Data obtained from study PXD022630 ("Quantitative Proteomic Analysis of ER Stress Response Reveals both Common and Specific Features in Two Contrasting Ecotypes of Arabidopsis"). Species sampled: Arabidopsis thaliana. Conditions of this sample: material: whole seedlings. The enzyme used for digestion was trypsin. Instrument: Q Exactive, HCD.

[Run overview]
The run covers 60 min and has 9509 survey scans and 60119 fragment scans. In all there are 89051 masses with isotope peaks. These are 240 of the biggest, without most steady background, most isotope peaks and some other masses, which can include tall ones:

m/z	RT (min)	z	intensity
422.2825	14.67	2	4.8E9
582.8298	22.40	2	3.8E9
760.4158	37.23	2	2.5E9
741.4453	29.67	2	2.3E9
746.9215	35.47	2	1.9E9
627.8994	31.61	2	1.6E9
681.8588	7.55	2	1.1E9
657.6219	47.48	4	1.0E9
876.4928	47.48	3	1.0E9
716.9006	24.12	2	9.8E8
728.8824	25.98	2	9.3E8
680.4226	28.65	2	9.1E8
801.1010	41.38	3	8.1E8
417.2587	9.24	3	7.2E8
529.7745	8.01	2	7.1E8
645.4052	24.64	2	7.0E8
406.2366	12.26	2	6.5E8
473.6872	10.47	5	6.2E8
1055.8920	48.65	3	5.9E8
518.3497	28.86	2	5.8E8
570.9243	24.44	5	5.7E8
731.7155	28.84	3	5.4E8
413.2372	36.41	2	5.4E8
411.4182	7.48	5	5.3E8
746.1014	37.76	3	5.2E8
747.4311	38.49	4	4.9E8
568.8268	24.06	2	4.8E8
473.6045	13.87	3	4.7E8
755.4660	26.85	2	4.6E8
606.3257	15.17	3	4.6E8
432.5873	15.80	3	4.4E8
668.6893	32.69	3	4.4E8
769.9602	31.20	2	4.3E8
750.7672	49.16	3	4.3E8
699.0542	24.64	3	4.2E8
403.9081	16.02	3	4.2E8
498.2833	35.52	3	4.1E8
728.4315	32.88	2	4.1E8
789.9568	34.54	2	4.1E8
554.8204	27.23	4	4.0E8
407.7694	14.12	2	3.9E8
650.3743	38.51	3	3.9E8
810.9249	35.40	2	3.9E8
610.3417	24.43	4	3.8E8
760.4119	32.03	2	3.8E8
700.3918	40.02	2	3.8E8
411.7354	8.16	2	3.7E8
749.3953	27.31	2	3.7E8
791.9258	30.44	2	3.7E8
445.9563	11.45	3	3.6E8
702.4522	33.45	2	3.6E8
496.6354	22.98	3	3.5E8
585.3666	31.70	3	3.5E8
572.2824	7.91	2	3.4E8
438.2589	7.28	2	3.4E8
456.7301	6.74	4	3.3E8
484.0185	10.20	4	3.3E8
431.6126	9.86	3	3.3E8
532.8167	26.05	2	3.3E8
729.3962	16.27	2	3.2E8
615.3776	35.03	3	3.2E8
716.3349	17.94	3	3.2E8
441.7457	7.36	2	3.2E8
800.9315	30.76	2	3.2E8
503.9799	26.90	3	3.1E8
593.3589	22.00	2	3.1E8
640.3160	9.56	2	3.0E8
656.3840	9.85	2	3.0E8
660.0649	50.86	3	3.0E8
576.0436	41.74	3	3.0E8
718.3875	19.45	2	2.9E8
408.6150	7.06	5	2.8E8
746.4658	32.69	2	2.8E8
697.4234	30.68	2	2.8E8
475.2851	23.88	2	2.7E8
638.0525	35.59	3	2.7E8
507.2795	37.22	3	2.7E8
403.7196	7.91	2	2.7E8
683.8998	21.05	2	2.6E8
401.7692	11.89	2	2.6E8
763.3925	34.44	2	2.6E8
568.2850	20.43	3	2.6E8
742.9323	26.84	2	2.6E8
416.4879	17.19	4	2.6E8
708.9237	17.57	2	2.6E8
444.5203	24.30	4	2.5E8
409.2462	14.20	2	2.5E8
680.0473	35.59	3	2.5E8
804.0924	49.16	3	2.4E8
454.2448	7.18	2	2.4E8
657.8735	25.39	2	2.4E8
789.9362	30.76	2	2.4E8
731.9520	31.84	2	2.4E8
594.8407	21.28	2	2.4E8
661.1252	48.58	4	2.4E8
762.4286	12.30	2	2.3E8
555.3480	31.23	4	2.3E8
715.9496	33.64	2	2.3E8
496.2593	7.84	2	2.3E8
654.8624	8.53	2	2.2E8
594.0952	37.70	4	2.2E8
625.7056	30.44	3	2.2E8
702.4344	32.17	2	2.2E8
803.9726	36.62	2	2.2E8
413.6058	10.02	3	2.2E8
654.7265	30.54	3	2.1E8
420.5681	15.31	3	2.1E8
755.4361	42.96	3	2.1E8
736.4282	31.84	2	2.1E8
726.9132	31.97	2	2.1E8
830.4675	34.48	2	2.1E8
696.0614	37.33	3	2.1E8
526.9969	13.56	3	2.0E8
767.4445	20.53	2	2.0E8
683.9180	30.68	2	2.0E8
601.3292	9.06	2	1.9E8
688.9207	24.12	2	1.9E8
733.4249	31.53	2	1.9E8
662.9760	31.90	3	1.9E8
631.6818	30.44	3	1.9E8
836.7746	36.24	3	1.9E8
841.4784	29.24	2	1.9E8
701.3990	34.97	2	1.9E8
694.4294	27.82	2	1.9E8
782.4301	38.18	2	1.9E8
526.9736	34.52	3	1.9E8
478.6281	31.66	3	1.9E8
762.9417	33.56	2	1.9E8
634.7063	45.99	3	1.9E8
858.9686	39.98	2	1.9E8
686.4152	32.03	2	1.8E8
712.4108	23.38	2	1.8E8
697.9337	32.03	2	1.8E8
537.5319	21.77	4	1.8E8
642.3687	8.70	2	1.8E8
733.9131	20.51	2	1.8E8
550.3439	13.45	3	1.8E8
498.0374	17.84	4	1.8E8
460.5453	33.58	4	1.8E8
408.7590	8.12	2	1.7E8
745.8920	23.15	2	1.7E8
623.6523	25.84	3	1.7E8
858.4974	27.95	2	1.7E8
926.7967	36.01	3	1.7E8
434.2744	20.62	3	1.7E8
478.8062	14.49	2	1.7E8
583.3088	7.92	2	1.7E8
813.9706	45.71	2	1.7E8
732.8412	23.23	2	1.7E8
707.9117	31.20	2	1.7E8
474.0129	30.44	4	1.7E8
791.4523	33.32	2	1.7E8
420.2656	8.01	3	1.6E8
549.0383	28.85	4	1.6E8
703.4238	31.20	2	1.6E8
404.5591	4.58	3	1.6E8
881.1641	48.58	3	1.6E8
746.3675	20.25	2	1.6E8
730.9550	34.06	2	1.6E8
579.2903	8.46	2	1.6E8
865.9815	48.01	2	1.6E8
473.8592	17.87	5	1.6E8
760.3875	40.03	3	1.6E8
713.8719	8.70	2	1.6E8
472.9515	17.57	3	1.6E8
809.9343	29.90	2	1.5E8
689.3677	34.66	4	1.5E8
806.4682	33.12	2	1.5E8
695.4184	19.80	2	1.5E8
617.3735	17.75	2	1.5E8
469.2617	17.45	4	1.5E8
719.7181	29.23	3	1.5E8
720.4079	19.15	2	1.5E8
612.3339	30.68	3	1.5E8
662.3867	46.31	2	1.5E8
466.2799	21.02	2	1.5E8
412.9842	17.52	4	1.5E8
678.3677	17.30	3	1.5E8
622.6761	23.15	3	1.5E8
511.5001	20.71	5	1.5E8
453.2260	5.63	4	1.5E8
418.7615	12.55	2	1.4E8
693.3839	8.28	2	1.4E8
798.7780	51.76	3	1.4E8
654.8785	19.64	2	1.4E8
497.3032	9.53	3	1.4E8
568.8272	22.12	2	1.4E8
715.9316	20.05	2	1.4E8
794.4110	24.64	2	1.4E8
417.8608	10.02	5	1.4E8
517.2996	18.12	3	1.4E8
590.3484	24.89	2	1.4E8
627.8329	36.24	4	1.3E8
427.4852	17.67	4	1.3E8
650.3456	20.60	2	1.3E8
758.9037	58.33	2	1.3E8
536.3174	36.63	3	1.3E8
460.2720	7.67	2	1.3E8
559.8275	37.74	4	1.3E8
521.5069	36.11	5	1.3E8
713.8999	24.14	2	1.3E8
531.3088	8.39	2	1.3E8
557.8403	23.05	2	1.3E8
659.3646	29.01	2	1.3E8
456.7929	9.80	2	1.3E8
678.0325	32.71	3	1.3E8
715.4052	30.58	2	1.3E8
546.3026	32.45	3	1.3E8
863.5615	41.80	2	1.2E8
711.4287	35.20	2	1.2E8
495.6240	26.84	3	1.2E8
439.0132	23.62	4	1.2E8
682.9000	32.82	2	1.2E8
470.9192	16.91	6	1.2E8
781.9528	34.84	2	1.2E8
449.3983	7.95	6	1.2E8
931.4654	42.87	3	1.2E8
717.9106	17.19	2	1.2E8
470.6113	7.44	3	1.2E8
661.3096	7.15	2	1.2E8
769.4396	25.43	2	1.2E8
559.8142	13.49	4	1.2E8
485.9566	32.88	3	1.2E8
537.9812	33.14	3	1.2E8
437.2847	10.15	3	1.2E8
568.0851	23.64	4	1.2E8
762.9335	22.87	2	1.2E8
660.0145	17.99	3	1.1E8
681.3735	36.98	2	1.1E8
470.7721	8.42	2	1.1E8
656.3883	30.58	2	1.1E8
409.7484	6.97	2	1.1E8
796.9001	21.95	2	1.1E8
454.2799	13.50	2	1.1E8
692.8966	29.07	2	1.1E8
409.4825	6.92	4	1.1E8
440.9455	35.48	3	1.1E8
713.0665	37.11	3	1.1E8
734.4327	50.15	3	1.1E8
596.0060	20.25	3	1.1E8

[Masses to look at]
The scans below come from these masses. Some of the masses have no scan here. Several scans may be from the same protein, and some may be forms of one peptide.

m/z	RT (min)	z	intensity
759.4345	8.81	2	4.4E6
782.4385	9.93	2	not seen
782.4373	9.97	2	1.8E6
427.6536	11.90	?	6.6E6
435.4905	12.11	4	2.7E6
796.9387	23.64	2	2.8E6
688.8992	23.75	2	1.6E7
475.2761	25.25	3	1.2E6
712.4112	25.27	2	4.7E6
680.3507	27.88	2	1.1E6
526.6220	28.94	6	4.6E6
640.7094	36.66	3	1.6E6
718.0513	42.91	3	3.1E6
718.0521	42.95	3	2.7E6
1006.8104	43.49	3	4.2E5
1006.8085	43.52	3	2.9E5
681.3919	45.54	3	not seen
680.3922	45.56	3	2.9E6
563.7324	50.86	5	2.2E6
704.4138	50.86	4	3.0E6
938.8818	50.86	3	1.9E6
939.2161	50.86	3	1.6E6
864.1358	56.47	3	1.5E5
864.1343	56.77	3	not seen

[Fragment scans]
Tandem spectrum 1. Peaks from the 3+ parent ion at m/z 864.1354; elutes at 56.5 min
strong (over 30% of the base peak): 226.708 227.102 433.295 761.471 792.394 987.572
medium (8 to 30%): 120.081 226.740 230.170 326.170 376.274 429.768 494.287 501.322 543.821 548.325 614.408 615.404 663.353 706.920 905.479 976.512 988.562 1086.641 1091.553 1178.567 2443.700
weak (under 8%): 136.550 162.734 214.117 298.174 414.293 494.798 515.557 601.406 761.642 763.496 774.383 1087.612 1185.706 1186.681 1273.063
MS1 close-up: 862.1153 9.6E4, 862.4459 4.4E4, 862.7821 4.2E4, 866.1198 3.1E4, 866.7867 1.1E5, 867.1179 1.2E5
Leading candidate: (tmt)-AISLFPEVVNLSDAIEDDGK(tmt)
Estimated probability: 99%
Lower-ranked matches: nothing close
From: Damage-control phosphatase ARMT1-like metal-binding domain-containing protein (AXX17_At2g12550, A0A178VRR7)
Peak labels:
- b5, 761.471
- y2, 433.295
- y5, 792.394
- int PE, 227.102
- b7, 987.572
- b4, 614.408
- y4, 663.353
- b7 13C, 988.562
- y6, 905.479
- y3, 548.325
- y9, 1178.567
- b8, 1086.641
- intact tag, 230.170
- int PEV, 326.170
- immonium F, 120.081
- b3, 501.322
- b4 13C, 615.404
- y8, 1091.553
- y7, 976.512
- y1, 376.274
- y5-18, 774.383
- b9, 1185.706
- b2, 414.293
- int VN, 214.117

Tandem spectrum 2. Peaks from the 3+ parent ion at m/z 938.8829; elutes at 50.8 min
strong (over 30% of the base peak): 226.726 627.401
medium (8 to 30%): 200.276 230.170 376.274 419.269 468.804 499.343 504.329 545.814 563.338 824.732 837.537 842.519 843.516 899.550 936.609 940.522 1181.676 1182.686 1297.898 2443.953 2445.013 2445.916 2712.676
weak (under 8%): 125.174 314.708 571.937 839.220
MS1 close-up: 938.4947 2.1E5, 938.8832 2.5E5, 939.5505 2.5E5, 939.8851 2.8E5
Leading candidate: (tmt)-LGVQPLVVELDQLGPQGPQLQK(tmt)
Estimated probability: 90%
Lower-ranked matches: nothing close
From: Glutaredoxin-C5, chloroplastic (GRXC5, Q8GWS0)
Peak labels:
- b4, 627.401
- y1, 376.274
- b7, 936.609
- y6, 899.550
- intact tag, 230.170
- y2, 504.329
- b6, 837.537
- y9 13C, 1182.686
- y9, 1181.676
- b3, 499.343
- y5 13C, 843.516
- y5, 842.519

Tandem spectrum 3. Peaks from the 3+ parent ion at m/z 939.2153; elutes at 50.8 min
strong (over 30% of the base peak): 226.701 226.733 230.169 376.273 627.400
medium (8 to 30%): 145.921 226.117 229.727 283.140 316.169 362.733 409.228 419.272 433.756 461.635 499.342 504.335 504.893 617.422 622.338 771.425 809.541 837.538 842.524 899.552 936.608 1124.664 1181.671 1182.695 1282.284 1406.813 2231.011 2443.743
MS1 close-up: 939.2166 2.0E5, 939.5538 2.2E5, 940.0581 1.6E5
Leading candidate: (tmt)-LGVQPLVVELDQLGPQGPQLQK(tmt) isolated at M+1
Estimated probability: 90%
Lower-ranked matches: (tmt)-LGVQPLVVELDQ(deam)LGPQGPQLQK(tmt) 5%
From: Glutaredoxin-C5, chloroplastic (GRXC5, Q8GWS0)
Peak labels under the best match:
- y1, 376.273
- intact tag, 230.169
- b4, 627.400
- b6, 837.538
- y6, 899.552
- y2, 504.335
- b7, 936.608
- y9, 1181.671
- y5, 842.524
- y8, 1124.664
- a6, 809.541
- int GPQ, 283.140
- b3, 499.342
- y3, 617.422

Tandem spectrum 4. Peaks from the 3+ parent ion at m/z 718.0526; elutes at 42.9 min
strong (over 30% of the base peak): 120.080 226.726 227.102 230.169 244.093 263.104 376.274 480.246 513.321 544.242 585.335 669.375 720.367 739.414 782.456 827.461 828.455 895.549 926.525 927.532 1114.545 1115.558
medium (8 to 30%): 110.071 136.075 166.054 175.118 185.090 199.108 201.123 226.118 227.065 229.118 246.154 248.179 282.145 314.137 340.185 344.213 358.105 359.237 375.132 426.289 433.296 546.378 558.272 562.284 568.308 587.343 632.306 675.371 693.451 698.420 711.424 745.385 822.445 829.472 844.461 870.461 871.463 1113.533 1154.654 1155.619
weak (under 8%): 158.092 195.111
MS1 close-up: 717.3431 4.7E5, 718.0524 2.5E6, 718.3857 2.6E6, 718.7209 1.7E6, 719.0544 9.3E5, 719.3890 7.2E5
Leading candidate: (tmt)-PVSPEMQDIVELPEIAR
Estimated probability: 99%
Lower-ranked matches: nothing close
From: DM2 domain-containing protein (At2g14880, A0A5S9WY68)
Peak labels:
- b5, 739.414
- b3, 513.321
- intact tag, 230.169
- y5, 585.335
- y8, 926.525
- y7, 827.461
- y1, 175.118
- b8, 1113.533
- y6, 698.420
- b2, 426.289
- b6 13C, 871.463
- b6, 870.461
- y3, 359.237
- a5, 711.424
- int ELP, 340.185
- y10, 1154.654
- y2, 246.154
- int MQD, 375.132
- y5-17, 568.308
- int SPE, 314.137
- y1-17, 158.092

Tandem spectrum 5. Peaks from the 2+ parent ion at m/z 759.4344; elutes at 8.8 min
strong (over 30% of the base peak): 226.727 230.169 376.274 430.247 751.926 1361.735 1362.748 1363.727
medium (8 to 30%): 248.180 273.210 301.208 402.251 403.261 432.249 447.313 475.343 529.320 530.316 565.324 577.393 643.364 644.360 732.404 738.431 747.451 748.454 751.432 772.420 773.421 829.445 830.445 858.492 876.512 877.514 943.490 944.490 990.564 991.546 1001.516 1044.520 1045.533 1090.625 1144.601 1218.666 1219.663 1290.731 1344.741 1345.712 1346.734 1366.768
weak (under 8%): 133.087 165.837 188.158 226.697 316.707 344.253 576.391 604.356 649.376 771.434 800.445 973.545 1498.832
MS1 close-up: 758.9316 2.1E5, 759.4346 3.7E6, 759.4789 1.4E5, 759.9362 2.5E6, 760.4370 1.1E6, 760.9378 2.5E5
Leading candidate: (tmt)-AEVNQGNTVK(tmt)
Estimated probability: 99%
Lower-ranked matches: nothing close
From: Large ribosomal subunit protein uL22c (rpl22, P56795)
Peak labels:
- intact tag, 230.169
- y1, 376.274
- b2, 430.247
- b1, 301.208
- b4, 643.364
- b3, 529.320
- a1, 273.210
- a2, 402.251
- y5, 747.451
- y2, 475.343
- b3 13C, 530.316
- a2 13C, 403.261
- y6-17, 858.492
- b5, 771.434
- y3, 576.391

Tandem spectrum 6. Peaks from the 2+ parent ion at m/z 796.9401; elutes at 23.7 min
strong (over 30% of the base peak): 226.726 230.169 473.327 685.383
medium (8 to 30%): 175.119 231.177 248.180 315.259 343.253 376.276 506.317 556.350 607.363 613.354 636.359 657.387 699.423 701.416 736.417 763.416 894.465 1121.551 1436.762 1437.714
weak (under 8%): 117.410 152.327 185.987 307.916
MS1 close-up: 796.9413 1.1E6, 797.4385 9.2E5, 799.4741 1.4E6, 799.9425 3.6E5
Leading candidate: (tmt)-LYEQMPEPK(tmt)
Estimated probability: 99%
Lower-ranked matches: nothing close
From: NAD(P)H-quinone oxidoreductase subunit K, chloroplastic (ndhK, P56756)
Peak labels:
- intact tag, 230.169
- y2, 473.327
- y4, 699.423
- b4, 763.416
- b1, 343.253
- b5, 894.465
- y1, 376.276
- a1, 315.259
- b2, 506.317
- intact tag 13C, 231.177
- a3, 607.363

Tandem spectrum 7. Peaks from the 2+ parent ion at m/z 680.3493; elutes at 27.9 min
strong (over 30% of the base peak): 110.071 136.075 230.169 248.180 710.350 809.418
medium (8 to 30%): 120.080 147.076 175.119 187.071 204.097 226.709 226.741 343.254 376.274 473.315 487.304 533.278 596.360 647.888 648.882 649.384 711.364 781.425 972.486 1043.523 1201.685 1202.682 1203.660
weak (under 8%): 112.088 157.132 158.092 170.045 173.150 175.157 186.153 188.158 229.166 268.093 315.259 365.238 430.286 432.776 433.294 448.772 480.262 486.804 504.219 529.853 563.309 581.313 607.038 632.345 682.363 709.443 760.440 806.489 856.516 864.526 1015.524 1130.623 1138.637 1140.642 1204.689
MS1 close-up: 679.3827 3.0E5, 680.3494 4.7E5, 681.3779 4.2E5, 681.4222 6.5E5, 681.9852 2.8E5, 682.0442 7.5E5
Leading candidate: (tmt)-SYTEVYALGQ
Estimated probability: 98%
Lower-ranked matches: nothing close
From: Large ribosomal subunit protein uL22c (rpl22, P56795)
Peak labels:
- intact tag, 230.169
- immonium Y, 136.075
- b5, 809.418
- b4, 710.350
- b6, 972.486
- y1, 147.076
- y2, 204.097
- y2-17, 187.071
- b4 13C, 711.364
- b7, 1043.523
- a5, 781.425
- b2, 480.262
- b3, 581.313
- b3-18, 563.309
- a4, 682.363
- a7, 1015.524

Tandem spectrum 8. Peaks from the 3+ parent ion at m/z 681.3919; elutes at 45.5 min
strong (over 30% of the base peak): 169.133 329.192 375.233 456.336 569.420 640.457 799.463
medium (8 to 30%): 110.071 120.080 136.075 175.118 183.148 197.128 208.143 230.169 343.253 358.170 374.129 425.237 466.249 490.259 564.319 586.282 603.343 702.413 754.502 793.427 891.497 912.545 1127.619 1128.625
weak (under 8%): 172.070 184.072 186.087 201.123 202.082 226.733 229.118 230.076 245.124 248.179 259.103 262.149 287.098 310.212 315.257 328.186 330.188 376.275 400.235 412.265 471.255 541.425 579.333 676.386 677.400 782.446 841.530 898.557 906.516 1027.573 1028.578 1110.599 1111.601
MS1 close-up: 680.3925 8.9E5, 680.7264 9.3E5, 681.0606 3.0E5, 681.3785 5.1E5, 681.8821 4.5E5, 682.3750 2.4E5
Leading candidate: (tmt)-LLIANSGNDLPVIDLSR isolated at M+3
Estimated probability: 95%
Lower-ranked matches: nothing close
From: Damage-control phosphatase ARMT1-like metal-binding domain-containing protein (AXX17_At2g12550, A0A178VRR7)
Peak labels:
- y7, 799.463
- b3, 569.420
- b2, 456.336
- b4, 640.457
- int PV-28, 169.133
- y3, 375.233
- y1, 175.118
- b1, 343.253
- int PV, 197.128
- b9 13C, 1128.625
- y5, 603.343
- intact tag, 230.169
- b5, 754.502
- b9, 1127.619
- y6, 702.413
- int DLPV, 425.237
- y4, 490.259
- int SGND, 374.129
- y8, 912.545
- int VID, 328.186
- a1, 315.257
- int ND, 230.076
- b6, 841.530
- int GND, 287.098
- a3, 541.425
- int LS, 201.123
- y2, 262.149
- int DL, 229.118
- int NS, 202.082
- b9-17 13C, 1111.601
- y7^2, 400.235
- int NS-18, 184.072
- int AN, 186.087
- y9 13C, 1028.578
- y2-17, 245.124
- int GN, 172.070
- b7, 898.557
- int NSG, 259.103
- b9-17, 1110.599
- y9, 1027.573
- int LPV, 310.212

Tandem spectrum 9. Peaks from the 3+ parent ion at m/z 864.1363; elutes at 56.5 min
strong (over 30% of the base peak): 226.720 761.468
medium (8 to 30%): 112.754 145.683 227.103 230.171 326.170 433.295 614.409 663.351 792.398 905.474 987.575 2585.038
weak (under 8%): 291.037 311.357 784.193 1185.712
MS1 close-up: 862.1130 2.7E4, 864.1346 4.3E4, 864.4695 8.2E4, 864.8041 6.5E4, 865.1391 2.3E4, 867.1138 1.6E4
Same precursor as scan 1 and at about the same time. The peaks in common include that scan's b4, b5, b7, b9, y2, y4, y5 and y6.
Leading candidate: (tmt)-AISLFPEVVNLSDAIEDDGK(tmt)
Estimated probability: 90%
Lower-ranked matches: nothing close
From: Damage-control phosphatase ARMT1-like metal-binding domain-containing protein (AXX17_At2g12550, A0A178VRR7)
Peak labels:
- b5, 761.468
- b7, 987.575
- y5, 792.398
- y2, 433.295
- int PE, 227.103
- b4, 614.409
- y4, 663.351
- int PEV, 326.170
- y6, 905.474
- intact tag, 230.171
- b9, 1185.712

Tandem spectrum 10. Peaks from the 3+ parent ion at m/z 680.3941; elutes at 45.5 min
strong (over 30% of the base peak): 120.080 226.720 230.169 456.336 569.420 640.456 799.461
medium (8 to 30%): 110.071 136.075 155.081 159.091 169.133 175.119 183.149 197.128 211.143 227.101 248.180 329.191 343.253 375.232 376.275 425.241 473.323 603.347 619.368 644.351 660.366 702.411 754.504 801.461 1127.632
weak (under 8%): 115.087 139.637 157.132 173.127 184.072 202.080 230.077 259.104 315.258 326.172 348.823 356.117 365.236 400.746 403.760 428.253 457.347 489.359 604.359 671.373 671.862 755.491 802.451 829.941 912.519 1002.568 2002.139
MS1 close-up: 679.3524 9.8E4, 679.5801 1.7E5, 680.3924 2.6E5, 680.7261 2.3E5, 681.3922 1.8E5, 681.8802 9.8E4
Leading candidate: (tmt)-LLIANSGNDLPVIDLSR
Estimated probability: 99%
Lower-ranked matches: nothing close
From: Damage-control phosphatase ARMT1-like metal-binding domain-containing protein (AXX17_At2g12550, A0A178VRR7)
Peak labels:
- y7, 799.461
- intact tag, 230.169
- b3, 569.420
- b4, 640.456
- b2, 456.336
- y3, 375.232
- b9, 1127.632
- y5, 603.347
- b5, 754.504
- b1, 343.253
- y1, 175.119
- y6, 702.411
- int DLPV, 425.241
- y5 13C, 604.359
- b2 13C, 457.347
- int NSG, 259.104
- int DLP, 326.172
- a1, 315.258

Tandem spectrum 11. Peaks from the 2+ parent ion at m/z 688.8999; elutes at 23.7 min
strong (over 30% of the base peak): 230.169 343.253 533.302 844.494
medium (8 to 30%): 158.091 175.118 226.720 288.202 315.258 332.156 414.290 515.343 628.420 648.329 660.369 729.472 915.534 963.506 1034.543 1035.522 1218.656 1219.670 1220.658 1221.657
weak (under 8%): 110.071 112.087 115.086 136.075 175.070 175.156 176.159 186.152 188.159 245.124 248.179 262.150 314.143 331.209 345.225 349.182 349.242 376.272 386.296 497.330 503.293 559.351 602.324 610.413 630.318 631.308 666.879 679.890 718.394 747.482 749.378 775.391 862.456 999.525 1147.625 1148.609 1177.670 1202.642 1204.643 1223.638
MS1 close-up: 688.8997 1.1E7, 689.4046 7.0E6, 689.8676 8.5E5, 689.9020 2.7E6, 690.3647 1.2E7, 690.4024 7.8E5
Leading candidate: (tmt)-LATLTN(deam)AISSR
Estimated probability: 99%
Lower-ranked matches: nothing close
From: ATP synthase protein MI25 (ATP4, Q04613)
Peak labels:
- y5, 533.302
- intact tag, 230.169
- b6, 844.494
- b1, 343.253
- y1, 175.118
- a1, 315.258
- y10, 1034.543
- b7, 915.534
- y6, 648.329
- b2, 414.290
- y1-17, 158.091
- y3-17, 332.156
- b4, 628.420
- b5, 729.472
- y9, 963.506
- y2-17, 245.124
- p-18^2, 679.890
- y7, 749.378
- y3, 349.182
- immonium R-17, 112.087
- y6-18, 630.318
- y8, 862.456
- y6-17, 631.308
- y2, 262.150
- b3-18, 497.330
- a2, 386.296
- int SS, 175.070
- b4-18, 610.413

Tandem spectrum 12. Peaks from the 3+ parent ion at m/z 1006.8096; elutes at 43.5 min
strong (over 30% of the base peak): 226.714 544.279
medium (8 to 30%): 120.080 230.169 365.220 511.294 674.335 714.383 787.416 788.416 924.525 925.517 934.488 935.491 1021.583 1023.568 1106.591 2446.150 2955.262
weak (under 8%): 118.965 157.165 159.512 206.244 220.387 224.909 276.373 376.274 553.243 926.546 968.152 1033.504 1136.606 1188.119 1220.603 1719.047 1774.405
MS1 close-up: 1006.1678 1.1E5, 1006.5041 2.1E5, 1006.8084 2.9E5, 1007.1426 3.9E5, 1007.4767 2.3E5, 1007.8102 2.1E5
Leading candidate: (tmt)-EWELFAVDNC(cam)TC(cam)ENPPLGIPQGSR
Estimated probability: 90%
Lower-ranked matches: nothing close
From: VDE lipocalin domain-containing protein (AXX17_At2g17420, A0A178VZE0)
Peak labels:
- y5, 544.279
- y10, 1021.583
- b3, 674.335
- intact tag, 230.169
- b5, 934.488
- immonium F, 120.080
- y7, 714.383
- b4, 787.416
- y9, 924.525
- y10^2, 511.294
- y9 13C, 925.517
- int PPLG, 365.220

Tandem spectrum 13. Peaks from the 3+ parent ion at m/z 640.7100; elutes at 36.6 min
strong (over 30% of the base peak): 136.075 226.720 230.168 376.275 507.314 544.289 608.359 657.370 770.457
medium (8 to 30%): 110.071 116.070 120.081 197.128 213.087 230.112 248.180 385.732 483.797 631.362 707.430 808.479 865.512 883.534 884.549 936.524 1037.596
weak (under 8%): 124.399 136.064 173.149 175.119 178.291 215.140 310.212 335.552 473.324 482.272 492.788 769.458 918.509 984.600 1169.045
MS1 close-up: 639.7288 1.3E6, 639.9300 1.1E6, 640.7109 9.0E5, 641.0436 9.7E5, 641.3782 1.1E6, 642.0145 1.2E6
Leading candidate: (tmt)-QADLILTAGTVTMK(tmt)
Estimated probability: 99%
Lower-ranked matches: nothing close
From: NAD(P)H-quinone oxidoreductase subunit K, chloroplastic (ndhK, P56756)
Peak labels:
- b5, 770.457
- b4, 657.370
- y3, 608.359
- y1, 376.275
- b3, 544.289
- intact tag, 230.168
- y2, 507.314
- b6, 883.534
- y6, 865.512
- b6 13C, 884.549
- int LT-18, 197.128
- y4, 707.430
- y5, 808.479
- int TAG, 230.112
- y8, 1037.596
- y7, 936.524
- b7, 984.600
- int LT, 215.140
- y7-18, 918.509

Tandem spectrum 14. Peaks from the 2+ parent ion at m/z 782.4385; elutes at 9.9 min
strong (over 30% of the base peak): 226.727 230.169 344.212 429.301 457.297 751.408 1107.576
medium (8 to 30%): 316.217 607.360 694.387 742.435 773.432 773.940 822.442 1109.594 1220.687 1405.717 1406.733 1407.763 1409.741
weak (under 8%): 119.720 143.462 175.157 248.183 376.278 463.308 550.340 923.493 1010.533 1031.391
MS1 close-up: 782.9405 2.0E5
Leading candidate: (tmt)-NLPSTAGSGSSK(tmt)
Estimated probability: 99%
Lower-ranked matches: nothing close
From: Uncharacterized protein At1g03900 (At1g03900, Q681Q7)
Peak labels:
- b1, 344.212
- y10, 1107.576
- intact tag, 230.169
- b2, 457.297
- a2, 429.301
- y6, 751.408
- y7, 822.442
- y4, 607.360
- y5, 694.387
- a1, 316.217
- b5, 742.435
- p-17^2, 773.940
- p-18^2, 773.432
- y11, 1220.687
- y8, 923.493
- y9, 1010.533
- y3, 550.340
- y1, 376.278
- y2, 463.308

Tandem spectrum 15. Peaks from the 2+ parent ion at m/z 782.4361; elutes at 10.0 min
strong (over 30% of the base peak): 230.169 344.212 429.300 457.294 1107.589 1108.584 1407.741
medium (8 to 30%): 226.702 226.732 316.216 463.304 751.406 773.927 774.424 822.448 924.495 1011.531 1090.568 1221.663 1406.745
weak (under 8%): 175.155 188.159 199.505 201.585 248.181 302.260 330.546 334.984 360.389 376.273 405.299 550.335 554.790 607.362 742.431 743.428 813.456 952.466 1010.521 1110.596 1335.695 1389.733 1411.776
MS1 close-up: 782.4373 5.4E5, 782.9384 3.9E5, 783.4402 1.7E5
Same precursor as scan 14 and at about the same time. The peaks in common include that scan's y1, y2, y3, y4, y6, y7, y9 and y10.
Leading candidate: (tmt)-NLPSTAGSGSSK(tmt)
Estimated probability: 99%
Lower-ranked matches: nothing close
From: Uncharacterized protein At1g03900 (At1g03900, Q681Q7)
Peak labels:
- b1, 344.212
- intact tag, 230.169
- b2, 457.294
- a2, 429.300
- y10, 1107.589
- y6, 751.406
- p-17^2 13C, 774.424
- a1, 316.216
- p-17^2, 773.927
- y7, 822.448
- y2, 463.304
- y10-17, 1090.568
- y9, 1010.521
- y4, 607.362
- y1, 376.273
- b5, 742.431
- b6, 813.456
- y3, 550.335

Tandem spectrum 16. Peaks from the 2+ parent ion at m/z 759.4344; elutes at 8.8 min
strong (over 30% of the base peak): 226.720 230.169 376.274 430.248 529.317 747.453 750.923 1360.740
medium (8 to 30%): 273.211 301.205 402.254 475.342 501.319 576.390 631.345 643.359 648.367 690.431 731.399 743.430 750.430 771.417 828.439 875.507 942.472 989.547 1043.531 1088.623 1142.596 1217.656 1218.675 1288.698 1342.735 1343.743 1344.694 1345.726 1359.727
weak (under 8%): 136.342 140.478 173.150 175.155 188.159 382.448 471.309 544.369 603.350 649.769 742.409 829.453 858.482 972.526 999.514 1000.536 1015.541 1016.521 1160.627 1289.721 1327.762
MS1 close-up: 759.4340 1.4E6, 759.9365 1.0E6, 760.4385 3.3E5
Same precursor as scan 5 and at about the same time. Shared peaks include that scan's b2, b3, b4, b5, y1, y2, y3 and y5.
Leading candidate: (tmt)-AEVNQGNTVK(tmt)
Estimated probability: 99%
Lower-ranked matches: nothing close
From: Large ribosomal subunit protein uL22c (rpl22, P56795)
Peak labels:
- intact tag, 230.169
- b2, 430.248
- y1, 376.274
- p-17^2, 750.923
- y5, 747.453
- b3, 529.317
- b4, 643.359
- b1, 301.205
- y7, 989.547
- b5, 771.417
- b8, 1043.531
- y2, 475.342
- b7, 942.472
- a1, 273.211
- y6, 875.507
- a2, 402.254
- y3, 576.390
- y4, 690.431
- y8, 1088.623
- y9, 1217.656
- b6, 828.439
- b9, 1142.596
- a3, 501.319
- p-18^2, 750.430
- a5, 743.430
- y9 13C, 1218.675
- y6-17, 858.482
- a8, 1015.541
- y7-17, 972.526
- b6 13C, 829.453

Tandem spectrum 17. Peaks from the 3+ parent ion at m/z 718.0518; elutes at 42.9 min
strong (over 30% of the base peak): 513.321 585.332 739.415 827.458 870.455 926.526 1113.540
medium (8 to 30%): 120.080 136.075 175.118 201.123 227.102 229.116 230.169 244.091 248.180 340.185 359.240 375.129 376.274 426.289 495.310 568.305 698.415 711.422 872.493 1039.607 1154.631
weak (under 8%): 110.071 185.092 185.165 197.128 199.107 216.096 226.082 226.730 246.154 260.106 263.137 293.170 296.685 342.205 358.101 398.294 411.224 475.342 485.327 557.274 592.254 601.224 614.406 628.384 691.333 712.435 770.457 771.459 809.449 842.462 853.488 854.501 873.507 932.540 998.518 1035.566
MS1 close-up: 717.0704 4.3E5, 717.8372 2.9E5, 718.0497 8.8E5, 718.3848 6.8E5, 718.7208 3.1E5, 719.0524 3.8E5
The same precursor as scan 4 and at about the same time. The peaks in common include that scan's y1, y2, y3, y5, y6, y7, y8 and y10.
Leading candidate: (tmt)-PVSPEMQDIVELPEIAR
Estimated probability: 99%
Lower-ranked matches: nothing close
From: DM2 domain-containing protein (At2g14880, A0A5S9WY68)
Peak labels:
- b5, 739.415
- y5, 585.332
- b3, 513.321
- y8, 926.526
- y7, 827.458
- b8, 1113.540
- b6, 870.455
- y6, 698.415
- int PE, 227.102
- intact tag, 230.169
- b2, 426.289
- y1, 175.118
- int QD, 244.091
- int DI, 229.116
- int MQD, 375.129
- a5, 711.422
- int DI-28, 201.123
- int ELP, 340.185
- y10, 1154.631
- y3, 359.240
- y9, 1039.607
- b3-18, 495.310
- y5-17, 568.305
- int PEMQD, 601.224
- a6, 842.462
- int PE-28, 199.107
- y5^2, 293.170
- int MQ, 260.106
- a2, 398.294
- int IVE, 342.205
- b7, 998.518
- y2, 246.154
- y7-18, 809.449
- a5 13C, 712.435
- int QD-28, 216.096
- a3, 485.327
- int PEIA, 411.224
- int SP, 185.092

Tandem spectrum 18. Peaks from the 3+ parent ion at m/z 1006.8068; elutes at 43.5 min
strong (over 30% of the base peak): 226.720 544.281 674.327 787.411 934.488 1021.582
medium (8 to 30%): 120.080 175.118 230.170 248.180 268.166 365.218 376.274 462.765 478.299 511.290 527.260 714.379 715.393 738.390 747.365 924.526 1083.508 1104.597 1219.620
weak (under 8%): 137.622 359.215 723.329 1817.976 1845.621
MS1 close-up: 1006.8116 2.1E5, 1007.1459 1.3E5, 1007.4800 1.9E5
Same precursor as scan 12 and at about the same time. Shared peaks include that scan's b3, b4, b5, y5, y7, y9, y10 and y10^2.
Leading candidate: (tmt)-EWELFAVDNC(cam)TC(cam)ENPPLGIPQGSR
Estimated probability: 90%
Lower-ranked matches: nothing close
From: VDE lipocalin domain-containing protein (AXX17_At2g17420, A0A178VZE0)
Peak labels:
- y5, 544.281
- y10, 1021.582
- b4, 787.411
- b5, 934.488
- b3, 674.327
- intact tag, 230.170
- y9, 924.526
- y10^2, 511.290
- y7, 714.379
- int PPLG, 365.218
- immonium F, 120.080
- b7, 1104.597
- y1, 175.118
- b8, 1219.620
- y7 13C, 715.393
- int PLG, 268.166
- y9^2, 462.765
- int PPLGI, 478.299
- y5-17, 527.260
- b1, 359.215

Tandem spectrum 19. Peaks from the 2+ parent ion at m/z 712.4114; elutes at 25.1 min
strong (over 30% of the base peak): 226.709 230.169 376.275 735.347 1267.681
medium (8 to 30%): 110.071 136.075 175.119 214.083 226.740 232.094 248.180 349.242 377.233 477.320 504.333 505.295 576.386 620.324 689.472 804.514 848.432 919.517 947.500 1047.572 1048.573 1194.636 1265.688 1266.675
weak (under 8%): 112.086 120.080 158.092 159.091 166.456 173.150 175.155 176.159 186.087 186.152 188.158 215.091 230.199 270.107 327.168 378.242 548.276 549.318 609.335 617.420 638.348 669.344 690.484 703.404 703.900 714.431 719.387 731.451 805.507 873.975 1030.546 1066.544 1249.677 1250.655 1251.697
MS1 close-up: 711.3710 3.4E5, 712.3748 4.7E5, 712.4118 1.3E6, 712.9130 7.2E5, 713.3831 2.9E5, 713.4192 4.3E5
Leading candidate: (tmt)-FQDDLVTK(tmt)
Estimated probability: 99%
Lower-ranked matches: nothing close
From: ATP synthase protein MI25 (ATP4, Q04613)
Peak labels:
- intact tag, 230.169
- b4, 735.347
- y1, 376.275
- y2, 477.320
- b3, 620.324
- y4, 689.472
- b5, 848.432
- y5, 804.514
- y6, 919.517
- b1, 377.233
- b6, 947.500
- a1, 349.242
- y3, 576.386
- y7, 1047.572
- y7 13C, 1048.573
- b2, 505.295
- p-17^2, 703.900
- p-18^2, 703.404
- y5 13C, 805.507
- immonium F, 120.080
- b7-18, 1030.546
- b1 13C, 378.242
- y4 13C, 690.484

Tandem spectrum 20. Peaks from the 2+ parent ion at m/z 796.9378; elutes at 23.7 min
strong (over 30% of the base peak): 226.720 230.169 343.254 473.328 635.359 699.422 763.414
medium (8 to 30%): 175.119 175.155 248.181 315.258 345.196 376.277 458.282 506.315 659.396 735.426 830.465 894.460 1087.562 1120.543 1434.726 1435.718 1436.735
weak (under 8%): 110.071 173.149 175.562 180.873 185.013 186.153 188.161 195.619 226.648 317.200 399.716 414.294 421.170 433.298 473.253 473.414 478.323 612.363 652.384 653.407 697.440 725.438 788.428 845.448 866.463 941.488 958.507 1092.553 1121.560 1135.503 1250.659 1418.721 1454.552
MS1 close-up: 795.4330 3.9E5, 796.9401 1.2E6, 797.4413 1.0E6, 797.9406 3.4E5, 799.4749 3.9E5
Same precursor as scan 6 and at about the same time. Recurring here: scan 6's b1, b2, b4, b5, y1, y2 and y4.
Leading candidate: (tmt)-LYEQMPEPK(tmt)
Estimated probability: 99%
Lower-ranked matches: nothing close
From: NAD(P)H-quinone oxidoreductase subunit K, chloroplastic (ndhK, P56756)
Peak labels:
- y2, 473.328
- intact tag, 230.169
- y4, 699.422
- b4, 763.414
- b3, 635.359
- b1, 343.254
- b5, 894.460
- a1, 315.258
- y1, 376.277
- b2, 506.315
- y5, 830.465
- a4, 735.426
- y7, 1087.562
- b7, 1120.543
- int YEQ, 421.170
- a7, 1092.553
- a5, 866.463
- a2, 478.323
- y6-17, 941.488
- b7 13C, 1121.560
- p-17^2, 788.428
- y6, 958.507

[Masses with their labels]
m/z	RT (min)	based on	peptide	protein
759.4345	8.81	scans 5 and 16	(tmt)-AEVNQGNTVK(tmt)	rpl22
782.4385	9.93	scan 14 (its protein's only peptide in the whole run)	(tmt)-NLPSTAGSGSSK(tmt)	At1g03900 (rests on one peptide)
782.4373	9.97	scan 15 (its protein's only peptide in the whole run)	(tmt)-NLPSTAGSGSSK(tmt)	At1g03900 (rests on one peptide)
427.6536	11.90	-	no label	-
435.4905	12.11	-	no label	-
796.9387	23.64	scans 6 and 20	(tmt)-LYEQMPEPK(tmt)	ndhK
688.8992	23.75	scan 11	(tmt)-LATLTN(deam)AISSR	ATP4
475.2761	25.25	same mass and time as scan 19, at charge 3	(tmt)-FQDDLVTK(tmt)	ATP4
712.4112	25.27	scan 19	(tmt)-FQDDLVTK(tmt)	ATP4
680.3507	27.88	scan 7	(tmt)-SYTEVYALGQ	rpl22
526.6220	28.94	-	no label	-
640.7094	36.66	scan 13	(tmt)-QADLILTAGTVTMK(tmt)	ndhK
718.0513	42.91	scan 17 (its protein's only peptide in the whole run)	(tmt)-PVSPEMQDIVELPEIAR	DM2 domain-containing protein (A0A5S9WY68) (rests on one peptide)
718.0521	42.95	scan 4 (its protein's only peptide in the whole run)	(tmt)-PVSPEMQDIVELPEIAR	DM2 domain-containing protein (A0A5S9WY68) (rests on one peptide)
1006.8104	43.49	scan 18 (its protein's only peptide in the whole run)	(tmt)-EWELFAVDNC(cam)TC(cam)ENPPLGIPQGSR	VDE lipocalin domain-containing protein (A0A178VZE0) (rests on one peptide)
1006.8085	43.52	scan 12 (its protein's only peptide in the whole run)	(tmt)-EWELFAVDNC(cam)TC(cam)ENPPLGIPQGSR	VDE lipocalin domain-containing protein (A0A178VZE0) (rests on one peptide)
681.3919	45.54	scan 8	(tmt)-LLIANSGNDLPVIDLSR isolated at M+3	Damage-control phosphatase ARMT1-like metal-binding domain-containing protein (A0A178VRR7)
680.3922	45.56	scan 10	(tmt)-LLIANSGNDLPVIDLSR	Damage-control phosphatase ARMT1-like metal-binding domain-containing protein (A0A178VRR7)
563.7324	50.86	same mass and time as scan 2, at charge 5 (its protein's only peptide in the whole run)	(tmt)-LGVQPLVVELDQLGPQGPQLQK(tmt)	GRXC5 (rests on one peptide)
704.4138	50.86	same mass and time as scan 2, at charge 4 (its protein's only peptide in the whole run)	(tmt)-LGVQPLVVELDQLGPQGPQLQK(tmt)	GRXC5 (rests on one peptide)
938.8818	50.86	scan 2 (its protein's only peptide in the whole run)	(tmt)-LGVQPLVVELDQLGPQGPQLQK(tmt)	GRXC5 (rests on one peptide)
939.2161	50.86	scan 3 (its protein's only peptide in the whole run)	(tmt)-LGVQPLVVELDQLGPQGPQLQK(tmt) isolated at M+1	GRXC5 (rests on one peptide)
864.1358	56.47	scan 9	(tmt)-AISLFPEVVNLSDAIEDDGK(tmt)	Damage-control phosphatase ARMT1-like metal-binding domain-containing protein (A0A178VRR7)
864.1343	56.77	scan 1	(tmt)-AISLFPEVVNLSDAIEDDGK(tmt)	Damage-control phosphatase ARMT1-like metal-binding domain-containing protein (A0A178VRR7)

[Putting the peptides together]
- Scans 1, 8, 9 and 10: 2 peptides of Damage-control phosphatase ARMT1-like metal-binding domain-containing protein (AXX17_At2g12550, A0A178VRR7). These scans cover residues 131-150 and 284-300 of its 367 residues.
- Scans 5, 7 and 16: 2 peptides of Large ribosomal subunit protein uL22c (rpl22, P56795). These scans cover residues 9-18 and 84-93 of its 160 residues.
- Scans 6, 13 and 20: 2 peptides of NAD(P)H-quinone oxidoreductase subunit K, chloroplastic (ndhK, P56756). These scans cover residues 71-84 and 92-100 of its 225 residues.
- Scans 11 and 19: 2 peptides of ATP synthase protein MI25 (ATP4, Q04613). These scans cover residues 132-142 and 146-153 of its 192 residues.